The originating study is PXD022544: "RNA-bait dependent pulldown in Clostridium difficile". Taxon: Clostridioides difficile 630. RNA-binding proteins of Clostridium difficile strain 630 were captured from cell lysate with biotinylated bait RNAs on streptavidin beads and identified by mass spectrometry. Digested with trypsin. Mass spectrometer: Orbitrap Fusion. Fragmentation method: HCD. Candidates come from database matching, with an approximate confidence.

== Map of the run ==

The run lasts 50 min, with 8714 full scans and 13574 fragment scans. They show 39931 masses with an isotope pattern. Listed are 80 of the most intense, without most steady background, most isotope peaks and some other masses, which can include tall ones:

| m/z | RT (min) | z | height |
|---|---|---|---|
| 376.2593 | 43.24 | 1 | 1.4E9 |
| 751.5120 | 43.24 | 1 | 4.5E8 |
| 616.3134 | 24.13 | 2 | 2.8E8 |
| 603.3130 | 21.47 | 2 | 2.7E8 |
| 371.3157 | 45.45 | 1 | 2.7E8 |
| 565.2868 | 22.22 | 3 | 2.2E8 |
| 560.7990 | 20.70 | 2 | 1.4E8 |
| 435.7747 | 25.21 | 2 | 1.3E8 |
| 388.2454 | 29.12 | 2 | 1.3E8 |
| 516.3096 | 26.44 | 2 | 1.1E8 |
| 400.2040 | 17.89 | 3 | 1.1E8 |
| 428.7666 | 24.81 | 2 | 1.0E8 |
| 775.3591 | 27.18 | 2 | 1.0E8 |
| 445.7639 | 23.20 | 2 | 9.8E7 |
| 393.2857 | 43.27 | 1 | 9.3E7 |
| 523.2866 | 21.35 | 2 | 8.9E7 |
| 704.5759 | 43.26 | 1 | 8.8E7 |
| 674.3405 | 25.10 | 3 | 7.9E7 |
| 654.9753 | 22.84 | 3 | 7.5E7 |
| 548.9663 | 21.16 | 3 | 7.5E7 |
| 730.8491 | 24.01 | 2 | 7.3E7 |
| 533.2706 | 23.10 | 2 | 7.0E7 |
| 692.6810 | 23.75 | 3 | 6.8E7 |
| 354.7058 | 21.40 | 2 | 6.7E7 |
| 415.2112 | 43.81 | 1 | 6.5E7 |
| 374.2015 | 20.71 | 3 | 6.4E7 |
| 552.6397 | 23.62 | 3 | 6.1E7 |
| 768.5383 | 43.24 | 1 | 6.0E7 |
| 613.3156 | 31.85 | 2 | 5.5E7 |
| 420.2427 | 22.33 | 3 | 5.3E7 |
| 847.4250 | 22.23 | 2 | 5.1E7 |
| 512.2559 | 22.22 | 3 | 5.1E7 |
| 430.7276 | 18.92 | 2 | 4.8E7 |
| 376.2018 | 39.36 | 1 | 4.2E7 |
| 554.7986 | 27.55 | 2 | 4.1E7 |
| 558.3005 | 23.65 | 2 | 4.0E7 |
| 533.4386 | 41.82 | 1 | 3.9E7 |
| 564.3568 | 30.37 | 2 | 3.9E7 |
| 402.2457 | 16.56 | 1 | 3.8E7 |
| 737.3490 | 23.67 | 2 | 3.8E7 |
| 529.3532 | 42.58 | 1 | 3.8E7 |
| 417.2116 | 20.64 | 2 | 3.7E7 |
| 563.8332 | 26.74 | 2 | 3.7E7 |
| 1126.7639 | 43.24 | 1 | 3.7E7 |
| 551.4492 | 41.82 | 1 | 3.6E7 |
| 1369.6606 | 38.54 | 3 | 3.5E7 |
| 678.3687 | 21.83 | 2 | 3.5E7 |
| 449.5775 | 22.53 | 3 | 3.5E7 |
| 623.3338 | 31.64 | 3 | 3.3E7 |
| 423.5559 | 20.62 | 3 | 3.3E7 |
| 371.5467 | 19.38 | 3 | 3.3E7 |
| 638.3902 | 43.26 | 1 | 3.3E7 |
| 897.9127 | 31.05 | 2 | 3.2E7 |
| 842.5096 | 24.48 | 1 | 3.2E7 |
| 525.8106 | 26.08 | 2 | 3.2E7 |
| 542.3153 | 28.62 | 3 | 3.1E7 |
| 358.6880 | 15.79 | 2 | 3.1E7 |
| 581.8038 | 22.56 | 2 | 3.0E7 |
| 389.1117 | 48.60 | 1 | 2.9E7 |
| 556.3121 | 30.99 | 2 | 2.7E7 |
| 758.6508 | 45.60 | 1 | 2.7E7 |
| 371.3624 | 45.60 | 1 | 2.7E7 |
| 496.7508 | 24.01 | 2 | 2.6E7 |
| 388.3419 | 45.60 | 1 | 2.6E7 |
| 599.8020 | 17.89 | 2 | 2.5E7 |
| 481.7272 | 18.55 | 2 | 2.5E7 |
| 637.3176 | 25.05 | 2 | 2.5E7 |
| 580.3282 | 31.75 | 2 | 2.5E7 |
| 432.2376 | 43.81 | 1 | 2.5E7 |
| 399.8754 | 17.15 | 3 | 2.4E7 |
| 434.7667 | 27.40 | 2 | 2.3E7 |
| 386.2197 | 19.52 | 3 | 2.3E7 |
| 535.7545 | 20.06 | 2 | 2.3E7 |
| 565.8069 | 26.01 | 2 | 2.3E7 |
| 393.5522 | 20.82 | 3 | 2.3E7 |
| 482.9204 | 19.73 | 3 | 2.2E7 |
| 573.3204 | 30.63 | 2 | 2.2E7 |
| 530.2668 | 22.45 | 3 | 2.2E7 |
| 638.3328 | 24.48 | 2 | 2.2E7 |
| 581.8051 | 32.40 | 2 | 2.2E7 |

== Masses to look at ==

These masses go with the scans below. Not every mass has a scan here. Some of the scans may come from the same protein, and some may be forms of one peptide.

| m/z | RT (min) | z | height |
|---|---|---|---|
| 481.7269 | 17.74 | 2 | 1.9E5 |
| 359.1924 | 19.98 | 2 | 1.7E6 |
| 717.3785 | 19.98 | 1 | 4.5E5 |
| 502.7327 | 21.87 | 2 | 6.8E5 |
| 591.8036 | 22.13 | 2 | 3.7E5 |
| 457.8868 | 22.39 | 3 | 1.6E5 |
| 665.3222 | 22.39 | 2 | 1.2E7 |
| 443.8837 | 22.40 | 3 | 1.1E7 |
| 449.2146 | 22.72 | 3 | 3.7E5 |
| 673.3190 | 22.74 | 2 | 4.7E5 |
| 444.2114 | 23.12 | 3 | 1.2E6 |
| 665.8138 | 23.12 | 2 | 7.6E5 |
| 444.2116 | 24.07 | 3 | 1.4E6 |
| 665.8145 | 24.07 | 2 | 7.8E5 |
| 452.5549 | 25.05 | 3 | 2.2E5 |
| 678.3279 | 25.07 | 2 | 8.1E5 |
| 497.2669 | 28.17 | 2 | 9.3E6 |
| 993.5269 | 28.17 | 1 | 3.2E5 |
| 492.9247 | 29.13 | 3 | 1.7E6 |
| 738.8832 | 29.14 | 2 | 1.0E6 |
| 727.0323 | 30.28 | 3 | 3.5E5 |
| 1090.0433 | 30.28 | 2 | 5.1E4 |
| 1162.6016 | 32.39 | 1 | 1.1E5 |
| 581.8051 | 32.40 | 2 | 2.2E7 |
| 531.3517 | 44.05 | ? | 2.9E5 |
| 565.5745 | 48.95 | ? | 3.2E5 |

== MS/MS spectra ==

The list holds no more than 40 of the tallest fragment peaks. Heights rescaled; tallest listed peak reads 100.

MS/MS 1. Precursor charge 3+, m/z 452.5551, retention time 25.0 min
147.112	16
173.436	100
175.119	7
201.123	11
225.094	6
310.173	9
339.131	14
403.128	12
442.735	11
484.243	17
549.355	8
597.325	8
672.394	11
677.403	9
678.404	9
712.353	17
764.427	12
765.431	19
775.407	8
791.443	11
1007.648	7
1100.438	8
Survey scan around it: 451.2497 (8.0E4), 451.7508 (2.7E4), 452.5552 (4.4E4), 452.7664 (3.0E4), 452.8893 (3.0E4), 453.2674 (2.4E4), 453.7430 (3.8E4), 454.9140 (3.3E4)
Best candidate: (ac)-MNDIKDLSSYK, very strong, 99%
Protein: Alpha-subunit of electron transfer flavoprotein (etfA1, Q188I8)
Peak annotations: 147.11 = y1, 310.17 = y2, 403.13 = b3, 484.24 = y4, 597.33 = y5, 712.35 = y6

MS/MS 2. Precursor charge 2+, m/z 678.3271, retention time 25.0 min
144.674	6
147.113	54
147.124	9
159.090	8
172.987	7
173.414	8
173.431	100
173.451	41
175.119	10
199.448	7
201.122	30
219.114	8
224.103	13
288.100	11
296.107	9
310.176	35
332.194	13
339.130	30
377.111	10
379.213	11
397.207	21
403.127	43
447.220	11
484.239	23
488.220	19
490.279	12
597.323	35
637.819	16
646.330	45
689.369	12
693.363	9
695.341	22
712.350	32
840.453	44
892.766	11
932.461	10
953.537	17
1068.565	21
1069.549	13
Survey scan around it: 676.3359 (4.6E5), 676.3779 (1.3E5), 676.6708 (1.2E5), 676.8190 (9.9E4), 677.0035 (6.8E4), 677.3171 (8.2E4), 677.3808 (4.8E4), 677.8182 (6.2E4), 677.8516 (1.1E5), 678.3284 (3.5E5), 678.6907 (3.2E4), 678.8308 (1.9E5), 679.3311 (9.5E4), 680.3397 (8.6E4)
Same neutral mass as scan 1, in a different charge state and at about the same time. The peaks in common include scan 1's b3, y1, y2, y4, y5 and y6.
Best candidate: (ac)-MNDIKDLSSYK, very strong, 99%
Protein: Alpha-subunit of electron transfer flavoprotein (etfA1, Q188I8)
Peak annotations: 147.11 = y1, 201.12 = internal LS, 288.10 = b2, 310.18 = y2, 397.21 = y3, 403.13 = b3, 484.24 = y4, 597.32 = y5, 712.35 = y6, 840.45 = y7, 953.54 = y8, 1068.57 = y9

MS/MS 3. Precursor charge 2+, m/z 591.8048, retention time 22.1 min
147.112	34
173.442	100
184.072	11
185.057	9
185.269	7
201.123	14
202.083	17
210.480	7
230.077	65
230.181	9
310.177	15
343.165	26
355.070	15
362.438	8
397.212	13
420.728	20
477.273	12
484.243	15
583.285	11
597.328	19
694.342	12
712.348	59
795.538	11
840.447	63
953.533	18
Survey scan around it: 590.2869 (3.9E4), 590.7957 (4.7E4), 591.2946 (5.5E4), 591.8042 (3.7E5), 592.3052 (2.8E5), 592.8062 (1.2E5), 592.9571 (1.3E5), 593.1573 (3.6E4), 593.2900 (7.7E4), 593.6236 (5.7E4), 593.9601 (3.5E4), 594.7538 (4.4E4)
Against scan 2, this peptide measures about 173.04 Da lighter. Recurring here: that scan's y1, y2, y3, y4, y5, y6, y7 and y8. Shifted by that mass: that scan's b3 to 230.08 (b2 here).
Best candidate: NDIKDLSSYK, very strong, 99%
Protein: Alpha-subunit of electron transfer flavoprotein (etfA1, Q188I8)
Peak annotations: 147.11 = y1, 201.12 = internal LS, 202.08 = a2, 230.08 = b2, 310.18 = y2, 343.17 = b3, 397.21 = y3, 420.73 = y7++, 477.27 = y8++, 484.24 = y4, 583.29 = prec-NH3++, 597.33 = y5, 694.34 = y6-H2O, 712.35 = y6, 840.45 = y7, 953.53 = y8

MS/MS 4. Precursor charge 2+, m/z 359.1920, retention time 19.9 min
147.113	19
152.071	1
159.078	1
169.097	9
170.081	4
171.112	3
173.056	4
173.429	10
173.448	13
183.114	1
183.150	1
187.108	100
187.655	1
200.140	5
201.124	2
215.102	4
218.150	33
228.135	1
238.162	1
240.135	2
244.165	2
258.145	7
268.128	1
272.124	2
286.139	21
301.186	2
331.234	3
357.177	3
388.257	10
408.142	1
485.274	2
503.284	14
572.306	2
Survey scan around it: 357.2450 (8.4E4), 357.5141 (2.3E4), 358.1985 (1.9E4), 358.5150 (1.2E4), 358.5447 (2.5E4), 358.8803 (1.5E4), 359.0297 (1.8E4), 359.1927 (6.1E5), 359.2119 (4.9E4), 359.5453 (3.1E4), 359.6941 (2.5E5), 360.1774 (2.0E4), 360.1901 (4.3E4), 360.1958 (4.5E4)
Best candidate: DVDGLAK, very strong, 99%
Protein: Alpha-subunit of electron transfer flavoprotein (etfA1, Q188I8)
Peak annotations: 147.11 = y1, 171.11 = internal GL, 173.06 = internal DG, 187.11 = a2, 200.14 = y2-H2O, 201.12 = y2-NH3, 215.10 = b2, 218.15 = y2, 272.12 = internal VDG, 286.14 = internal DGL, 331.23 = y3, 357.18 = internal DGLA, 388.26 = y4, 485.27 = y5-H2O, 503.28 = y5

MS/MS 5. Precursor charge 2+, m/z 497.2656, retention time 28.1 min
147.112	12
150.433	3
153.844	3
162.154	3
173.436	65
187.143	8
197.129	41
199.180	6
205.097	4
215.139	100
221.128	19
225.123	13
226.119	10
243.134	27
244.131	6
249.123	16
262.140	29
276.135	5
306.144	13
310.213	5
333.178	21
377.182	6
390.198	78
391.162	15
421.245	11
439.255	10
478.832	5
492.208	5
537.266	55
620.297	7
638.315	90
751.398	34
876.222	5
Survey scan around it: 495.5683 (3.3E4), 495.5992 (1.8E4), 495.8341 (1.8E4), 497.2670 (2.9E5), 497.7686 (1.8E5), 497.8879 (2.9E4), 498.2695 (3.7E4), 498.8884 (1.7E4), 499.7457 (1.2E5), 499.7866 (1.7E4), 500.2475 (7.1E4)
Best candidate: ELITFGADK, very strong, 99%
Protein: Alpha-subunit of electron transfer flavoprotein (etfA1, Q188I8)
Peak annotations: 147.11 = y1, 205.10 = internal FG, 215.14 = a2, 221.13 = internal TF-CO, 225.12 = b2-H2O, 243.13 = b2, 244.13 = y2-H2O, 249.12 = internal TF, 262.14 = y2, 276.14 = internal FGA, 306.14 = internal TFG, 333.18 = y3, 377.18 = internal TFGA, 390.20 = y4, 391.16 = internal FGAD, 439.26 = b4-H2O, 537.27 = y5, 638.32 = y6, 751.40 = y7

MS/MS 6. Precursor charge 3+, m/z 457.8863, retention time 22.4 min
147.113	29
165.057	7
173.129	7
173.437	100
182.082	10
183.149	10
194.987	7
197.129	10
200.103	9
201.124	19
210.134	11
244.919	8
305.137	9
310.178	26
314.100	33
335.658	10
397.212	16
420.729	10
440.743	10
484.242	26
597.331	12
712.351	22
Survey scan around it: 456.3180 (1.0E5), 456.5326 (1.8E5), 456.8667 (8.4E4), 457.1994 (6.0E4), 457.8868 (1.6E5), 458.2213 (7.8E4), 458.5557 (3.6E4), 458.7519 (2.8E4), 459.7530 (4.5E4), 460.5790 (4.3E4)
Against scan 1, this peptide measures about 15.99 Da heavier. The peaks in common include scan 1's y1, y2, y4, y5 and y6.
Best candidate: (ac)-M(ox)NDIKDLSSYK, very strong, 99%
Protein: Alpha-subunit of electron transfer flavoprotein (etfA1, Q188I8)
Peak annotations: 147.11 = y1, 310.18 = y2, 397.21 = y3, 420.73 = y7++, 484.24 = y4, 597.33 = y5, 712.35 = y6

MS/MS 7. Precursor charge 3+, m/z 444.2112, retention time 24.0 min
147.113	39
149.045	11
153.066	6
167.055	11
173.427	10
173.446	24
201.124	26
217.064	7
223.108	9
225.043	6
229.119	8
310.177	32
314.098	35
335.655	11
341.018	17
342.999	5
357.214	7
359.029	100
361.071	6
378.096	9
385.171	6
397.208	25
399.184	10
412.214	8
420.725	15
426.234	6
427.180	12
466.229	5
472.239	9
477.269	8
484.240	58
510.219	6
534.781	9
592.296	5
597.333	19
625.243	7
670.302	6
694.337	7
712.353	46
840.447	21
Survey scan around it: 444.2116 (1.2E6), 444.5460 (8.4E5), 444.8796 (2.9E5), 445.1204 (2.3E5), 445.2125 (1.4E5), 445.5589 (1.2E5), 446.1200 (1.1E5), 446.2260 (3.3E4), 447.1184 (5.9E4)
Compared with scan 6, the neutral mass is about 41.03 Da lighter. Recurring here: that scan's y1, y2, y3, y4, y6 and y7++.
Best candidate: M(ox)N(deam)DIKDLSSYK, very strong, 99%
Protein: Alpha-subunit of electron transfer flavoprotein (etfA1, Q188I8)
Peak annotations: 147.11 = y1, 201.12 = internal LS, 229.12 = internal DI, 310.18 = y2, 314.10 = b3-CH4SO, 357.21 = internal DIK, 361.07 = b3-NH3, 378.10 = b3, 397.21 = y3, 412.21 = y7-NH3++, 420.73 = y7++, 427.18 = b4-CH4SO, 466.23 = y4-H2O, 472.24 = internal N(deam)DIK, 477.27 = y8++, 484.24 = y4, 534.78 = y9++, 592.30 = y10++, 670.30 = b6-CH4SO, 694.34 = y6-H2O, 712.35 = y6, 840.45 = y7

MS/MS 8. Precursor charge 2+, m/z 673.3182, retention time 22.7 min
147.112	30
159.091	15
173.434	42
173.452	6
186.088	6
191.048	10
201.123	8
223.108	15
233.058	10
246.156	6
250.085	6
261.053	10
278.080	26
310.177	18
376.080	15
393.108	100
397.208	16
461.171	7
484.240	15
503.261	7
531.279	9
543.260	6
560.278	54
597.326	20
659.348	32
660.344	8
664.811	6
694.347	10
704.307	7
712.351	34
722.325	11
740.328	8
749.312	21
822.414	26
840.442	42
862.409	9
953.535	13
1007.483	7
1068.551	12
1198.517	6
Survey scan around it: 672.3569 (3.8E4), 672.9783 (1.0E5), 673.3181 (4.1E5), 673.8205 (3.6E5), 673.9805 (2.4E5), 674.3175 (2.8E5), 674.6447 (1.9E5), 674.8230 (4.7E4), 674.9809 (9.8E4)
Against scan 2, this peptide measures about 10.02 Da lighter. Recurring here: scan 2's y2, y3, y4, y5, y6, y7, y8 and y9. Moved by the same mass: scan 2's b2 to 278.08, b3 to 393.11.
Best candidate: M(diox)NDIKDLSSYK, strong, 90%
Protein: Alpha-subunit of electron transfer flavoprotein (etfA1, Q188I8)
Peak annotations: 147.11 = y1, 201.12 = internal LS, 250.09 = a2, 261.05 = b2-NH3, 278.08 = b2, 310.18 = y2, 376.08 = b3-NH3, 393.11 = b3, 397.21 = y3, 484.24 = y4, 597.33 = y5, 664.81 = prec-NH3++, 694.35 = y6-H2O, 712.35 = y6, 749.31 = b6, 840.44 = y7, 862.41 = b7, 953.54 = y8, 1068.55 = y9

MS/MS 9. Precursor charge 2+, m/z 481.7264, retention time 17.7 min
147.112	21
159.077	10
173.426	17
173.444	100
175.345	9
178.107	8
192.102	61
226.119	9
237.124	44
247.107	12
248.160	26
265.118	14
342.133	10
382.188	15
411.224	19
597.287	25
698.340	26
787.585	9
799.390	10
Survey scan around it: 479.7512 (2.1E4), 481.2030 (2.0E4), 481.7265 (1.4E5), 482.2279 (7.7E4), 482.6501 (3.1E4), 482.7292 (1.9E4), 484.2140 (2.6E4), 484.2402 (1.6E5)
Best candidate: YTTDAYTK, very strong, 99%
Protein: Alpha-subunit of electron transfer flavoprotein (etfA1, Q188I8)
Peak annotations: 147.11 = y1, 237.12 = a2, 247.11 = b2-H2O, 248.16 = y2, 265.12 = b2, 411.22 = y3, 597.29 = y5, 698.34 = y6, 799.39 = y7

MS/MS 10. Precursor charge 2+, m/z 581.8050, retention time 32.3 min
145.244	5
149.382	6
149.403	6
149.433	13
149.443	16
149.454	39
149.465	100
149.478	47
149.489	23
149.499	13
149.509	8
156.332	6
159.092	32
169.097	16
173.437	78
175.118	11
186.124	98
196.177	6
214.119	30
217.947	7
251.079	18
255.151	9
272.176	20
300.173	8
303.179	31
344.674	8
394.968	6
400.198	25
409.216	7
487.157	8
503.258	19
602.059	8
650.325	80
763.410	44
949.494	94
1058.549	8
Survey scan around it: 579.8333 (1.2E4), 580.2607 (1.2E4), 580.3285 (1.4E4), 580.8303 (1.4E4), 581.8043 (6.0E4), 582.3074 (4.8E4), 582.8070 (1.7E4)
Best candidate: NVWIFAEQR, very strong, 99%
Protein: Alpha-subunit of electron transfer flavoprotein (etfA1, Q188I8)
Peak annotations: 159.09 = Imm-W, 175.12 = y1, 186.12 = a2, 214.12 = b2, 272.18 = internal WI-CO, 300.17 = internal WI, 303.18 = y2, 400.20 = b3, 503.26 = y4, 650.33 = y5, 763.41 = y6, 949.49 = y7

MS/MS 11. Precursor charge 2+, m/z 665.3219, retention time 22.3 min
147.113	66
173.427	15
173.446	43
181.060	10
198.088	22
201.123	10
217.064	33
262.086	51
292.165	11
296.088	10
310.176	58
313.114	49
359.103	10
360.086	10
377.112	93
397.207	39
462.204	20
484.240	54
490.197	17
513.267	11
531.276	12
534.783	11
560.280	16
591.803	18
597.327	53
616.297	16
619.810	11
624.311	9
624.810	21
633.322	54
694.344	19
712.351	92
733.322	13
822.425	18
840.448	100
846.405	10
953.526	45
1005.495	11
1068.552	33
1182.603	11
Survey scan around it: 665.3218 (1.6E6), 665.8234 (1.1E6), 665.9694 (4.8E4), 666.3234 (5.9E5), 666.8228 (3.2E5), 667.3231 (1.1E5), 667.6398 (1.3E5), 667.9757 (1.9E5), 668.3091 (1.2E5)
Relative to scan 7, the neutral mass is about 0.98 Da lighter. The peaks in common include that scan's y1, y2, y3, y4, y6, y7 and y9++. Moved by the same mass, divided by the ion's charge: scan 7's b3 to 377.11, y10++ to 591.80.
Best candidate: M(ox)NDIKDLSSYK, very strong, 99%
Protein: Alpha-subunit of electron transfer flavoprotein (etfA1, Q188I8)
Peak annotations: 147.11 = y1, 198.09 = b2-CH4SO, 201.12 = internal LS, 262.09 = b2, 292.17 = y2-H2O, 310.18 = y2, 313.11 = b3-CH4SO, 359.10 = b3-H2O, 360.09 = b3-NH3, 377.11 = b3, 397.21 = y3, 462.20 = a4, 484.24 = y4, 490.20 = b4, 534.78 = y9++, 591.80 = y10++, 597.33 = y5, 633.32 = prec-CH4SO++, 694.34 = y6-H2O, 712.35 = y6, 733.32 = b6, 822.43 = y7-H2O, 840.45 = y7, 846.41 = b7, 953.53 = y8, 1068.55 = y9, 1182.60 = y10

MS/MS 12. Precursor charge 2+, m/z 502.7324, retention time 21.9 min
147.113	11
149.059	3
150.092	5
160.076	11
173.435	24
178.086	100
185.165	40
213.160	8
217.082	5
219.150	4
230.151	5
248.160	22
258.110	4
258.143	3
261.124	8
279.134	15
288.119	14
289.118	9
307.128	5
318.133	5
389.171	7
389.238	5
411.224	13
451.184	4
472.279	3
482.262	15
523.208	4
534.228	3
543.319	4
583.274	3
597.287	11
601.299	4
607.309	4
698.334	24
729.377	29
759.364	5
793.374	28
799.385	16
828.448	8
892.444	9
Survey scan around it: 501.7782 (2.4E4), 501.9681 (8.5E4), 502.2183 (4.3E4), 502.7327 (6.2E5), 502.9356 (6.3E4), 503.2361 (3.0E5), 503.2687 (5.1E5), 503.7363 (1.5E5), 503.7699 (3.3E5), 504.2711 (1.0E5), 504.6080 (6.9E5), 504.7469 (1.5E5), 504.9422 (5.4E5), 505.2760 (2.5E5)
Compared with scan 9, this peptide measures about 42.01 Da heavier. Recurring here: that scan's y1, y2, y3, y5, y6 and y7. Shifted by that mass: that scan's b2 to 307.13.
Best candidate: (ac)-YTTDAYTK, strong, 90%
Protein: Alpha-subunit of electron transfer flavoprotein (etfA1, Q188I8)
Peak annotations: 147.11 = y1, 178.09 = a1, 217.08 = internal TD, 230.15 = y2-H2O, 248.16 = y2, 279.13 = a2, 288.12 = internal TDA, 289.12 = b2-H2O, 307.13 = b2, 411.22 = y3, 451.18 = internal TDAY, 482.26 = y4, 523.21 = b4, 597.29 = y5, 698.33 = y6, 799.39 = y7

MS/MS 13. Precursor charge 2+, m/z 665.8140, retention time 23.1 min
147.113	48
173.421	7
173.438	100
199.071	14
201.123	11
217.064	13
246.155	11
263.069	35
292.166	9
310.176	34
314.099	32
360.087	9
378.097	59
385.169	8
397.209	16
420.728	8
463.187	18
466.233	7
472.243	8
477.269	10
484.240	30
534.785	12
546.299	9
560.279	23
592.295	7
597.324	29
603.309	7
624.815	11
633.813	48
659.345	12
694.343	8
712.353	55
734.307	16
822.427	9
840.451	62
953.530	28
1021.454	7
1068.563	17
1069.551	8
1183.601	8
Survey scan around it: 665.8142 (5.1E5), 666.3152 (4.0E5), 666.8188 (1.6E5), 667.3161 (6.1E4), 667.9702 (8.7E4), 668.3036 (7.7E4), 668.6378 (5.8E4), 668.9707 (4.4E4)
The same neutral mass as scan 7, in a different charge state. Recurring here: that scan's y3, y4, y6, y7, y7++, y8++, y9++ and y10++.
Best candidate: M(ox)N(deam)DIKDLSSYK, very strong, 99%
Protein: Alpha-subunit of electron transfer flavoprotein (etfA1, Q188I8)
Peak annotations: 147.11 = y1, 199.07 = b2-CH4SO, 201.12 = internal LS, 263.07 = b2, 292.17 = y2-H2O, 310.18 = y2, 314.10 = b3-CH4SO, 360.09 = b3-H2O, 378.10 = b3, 397.21 = y3, 420.73 = y7++, 466.23 = y4-H2O, 472.24 = internal N(deam)DIK, 477.27 = y8++, 484.24 = y4, 534.79 = y9++, 592.30 = y10++, 597.32 = y5, 633.81 = prec-CH4SO++, 694.34 = y6-H2O, 712.35 = y6, 734.31 = b6, 822.43 = y7-H2O, 840.45 = y7, 953.53 = y8, 1021.45 = b9, 1068.56 = y9, 1183.60 = y10

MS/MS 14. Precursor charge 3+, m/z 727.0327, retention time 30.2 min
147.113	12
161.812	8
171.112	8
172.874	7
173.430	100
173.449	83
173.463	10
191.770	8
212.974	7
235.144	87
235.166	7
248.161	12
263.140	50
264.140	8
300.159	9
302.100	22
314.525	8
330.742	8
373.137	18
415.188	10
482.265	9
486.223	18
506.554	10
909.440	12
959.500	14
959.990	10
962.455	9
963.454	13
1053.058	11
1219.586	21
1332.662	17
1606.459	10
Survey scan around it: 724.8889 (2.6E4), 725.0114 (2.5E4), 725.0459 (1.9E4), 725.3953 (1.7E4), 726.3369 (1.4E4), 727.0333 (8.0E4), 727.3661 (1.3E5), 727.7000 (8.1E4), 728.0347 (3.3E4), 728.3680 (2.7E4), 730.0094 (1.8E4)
Compared with scan 12, the neutral mass is about 1174.63 Da heavier. Shared peaks include scan 12's y1, y2 and y4.
Best candidate: VYVADDALLEKYTTDAYTK, strong, 90%
Protein: Alpha-subunit of electron transfer flavoprotein (etfA1, Q188I8)
Peak annotations: 147.11 = y1, 235.14 = a2, 248.16 = y2, 263.14 = b2, 302.10 = internal ADD, 373.14 = internal ADDA, 482.27 = y4, 909.44 = y16++, 962.46 = y8, 1219.59 = y10, 1332.66 = y11

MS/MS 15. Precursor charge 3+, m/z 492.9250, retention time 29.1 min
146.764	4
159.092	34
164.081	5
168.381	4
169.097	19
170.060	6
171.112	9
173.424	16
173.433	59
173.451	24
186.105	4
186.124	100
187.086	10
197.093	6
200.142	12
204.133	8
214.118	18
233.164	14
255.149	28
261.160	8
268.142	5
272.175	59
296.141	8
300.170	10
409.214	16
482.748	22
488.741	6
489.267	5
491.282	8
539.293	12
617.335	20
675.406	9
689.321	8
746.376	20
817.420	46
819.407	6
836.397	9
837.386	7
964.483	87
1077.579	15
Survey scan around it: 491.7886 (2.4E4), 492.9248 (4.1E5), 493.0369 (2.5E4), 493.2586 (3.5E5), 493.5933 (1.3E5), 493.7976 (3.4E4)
Relative to scan 10, this peptide measures about 314.16 Da heavier. Recurring here: that scan's b2. Shifted by that mass: that scan's y2 to 617.34 (y5 here), y4 to 817.42 (y7 here), y5 to 964.48 (y8 here), y6 to 1077.58 (y9 here).
Best candidate: NVWIFAEQREGK, very strong, 99%
Protein: Alpha-subunit of electron transfer flavoprotein (etfA1, Q188I8)
Peak annotations: 159.09 = Imm-W, 186.12 = a2, 197.09 = b2-NH3, 204.13 = y2, 214.12 = b2, 233.16 = internal IF-CO, 261.16 = internal IF, 300.17 = y5-H2O++, 409.21 = y7++, 482.75 = y8++, 539.29 = y9++, 617.34 = y5, 746.38 = y6, 817.42 = y7, 964.48 = y8, 1077.58 = y9

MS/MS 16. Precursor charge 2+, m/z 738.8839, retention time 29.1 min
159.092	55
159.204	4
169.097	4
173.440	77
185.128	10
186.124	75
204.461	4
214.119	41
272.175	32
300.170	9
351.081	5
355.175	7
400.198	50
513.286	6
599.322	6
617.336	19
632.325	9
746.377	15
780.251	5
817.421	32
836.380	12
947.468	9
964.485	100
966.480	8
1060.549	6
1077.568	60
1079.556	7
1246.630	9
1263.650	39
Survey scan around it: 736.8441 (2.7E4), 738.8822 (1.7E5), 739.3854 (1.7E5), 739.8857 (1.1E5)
Same neutral mass as scan 15, in a different charge state and at about the same time. The peaks in common include scan 15's b2, y5, y6, y7, y8 and y9.
Best candidate: NVWIFAEQREGK, very strong, 99%
Protein: Alpha-subunit of electron transfer flavoprotein (etfA1, Q188I8)
Peak annotations: 159.09 = Imm-W, 186.12 = a2, 214.12 = b2, 272.18 = internal WI-CO, 300.17 = internal WI, 400.20 = b3, 513.29 = b4, 599.32 = y5-H2O, 617.34 = y5, 632.33 = y10++, 746.38 = y6, 817.42 = y7, 947.47 = y8-NH3, 964.49 = y8, 1060.55 = y9-NH3, 1077.57 = y9, 1246.63 = y10-NH3, 1263.65 = y10

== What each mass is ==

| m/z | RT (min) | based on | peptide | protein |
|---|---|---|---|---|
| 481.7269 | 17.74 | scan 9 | YTTDAYTK | etfA1 |
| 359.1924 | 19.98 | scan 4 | DVDGLAK | etfA1 |
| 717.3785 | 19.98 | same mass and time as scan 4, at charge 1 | DVDGLAK | etfA1 |
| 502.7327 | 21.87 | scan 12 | (ac)-YTTDAYTK | etfA1 |
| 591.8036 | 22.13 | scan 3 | NDIKDLSSYK | etfA1 |
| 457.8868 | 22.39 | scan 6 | (ac)-M(ox)NDIKDLSSYK | etfA1 |
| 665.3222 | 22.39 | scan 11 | M(ox)NDIKDLSSYK | etfA1 |
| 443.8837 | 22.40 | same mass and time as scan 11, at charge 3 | M(ox)NDIKDLSSYK | etfA1 |
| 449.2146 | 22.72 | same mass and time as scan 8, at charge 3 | M(diox)NDIKDLSSYK | etfA1 |
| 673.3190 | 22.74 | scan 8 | M(diox)NDIKDLSSYK | etfA1 |
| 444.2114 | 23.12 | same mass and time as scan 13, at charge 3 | M(ox)N(deam)DIKDLSSYK | etfA1 |
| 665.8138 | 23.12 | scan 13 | M(ox)N(deam)DIKDLSSYK | etfA1 |
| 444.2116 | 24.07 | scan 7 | M(ox)N(deam)DIKDLSSYK | etfA1 |
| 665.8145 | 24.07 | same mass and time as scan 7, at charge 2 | M(ox)N(deam)DIKDLSSYK | etfA1 |
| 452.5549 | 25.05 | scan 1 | (ac)-MNDIKDLSSYK | etfA1 |
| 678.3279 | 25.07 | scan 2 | (ac)-MNDIKDLSSYK | etfA1 |
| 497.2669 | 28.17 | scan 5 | ELITFGADK | etfA1 |
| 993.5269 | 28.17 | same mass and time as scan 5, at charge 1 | ELITFGADK | etfA1 |
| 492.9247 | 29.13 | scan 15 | NVWIFAEQREGK | etfA1 |
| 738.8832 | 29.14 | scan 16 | NVWIFAEQREGK | etfA1 |
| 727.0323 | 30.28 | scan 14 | VYVADDALLEKYTTDAYTK | etfA1 |
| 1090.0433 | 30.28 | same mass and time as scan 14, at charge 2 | VYVADDALLEKYTTDAYTK | etfA1 |
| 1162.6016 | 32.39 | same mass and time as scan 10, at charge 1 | NVWIFAEQR | etfA1 |
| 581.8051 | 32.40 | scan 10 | NVWIFAEQR | etfA1 |
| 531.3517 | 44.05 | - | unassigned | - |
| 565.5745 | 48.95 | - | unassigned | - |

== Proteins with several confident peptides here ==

- Scans 1, 2, 3, 4, 5, 6, 7, 8, 9, 10, 11, 12, 13, 14, 15 and 16: 8 peptides of Alpha-subunit of electron transfer flavoprotein (etfA1, Q188I8). These scans cover residues 1-23 and 54-88 of its 345 residues.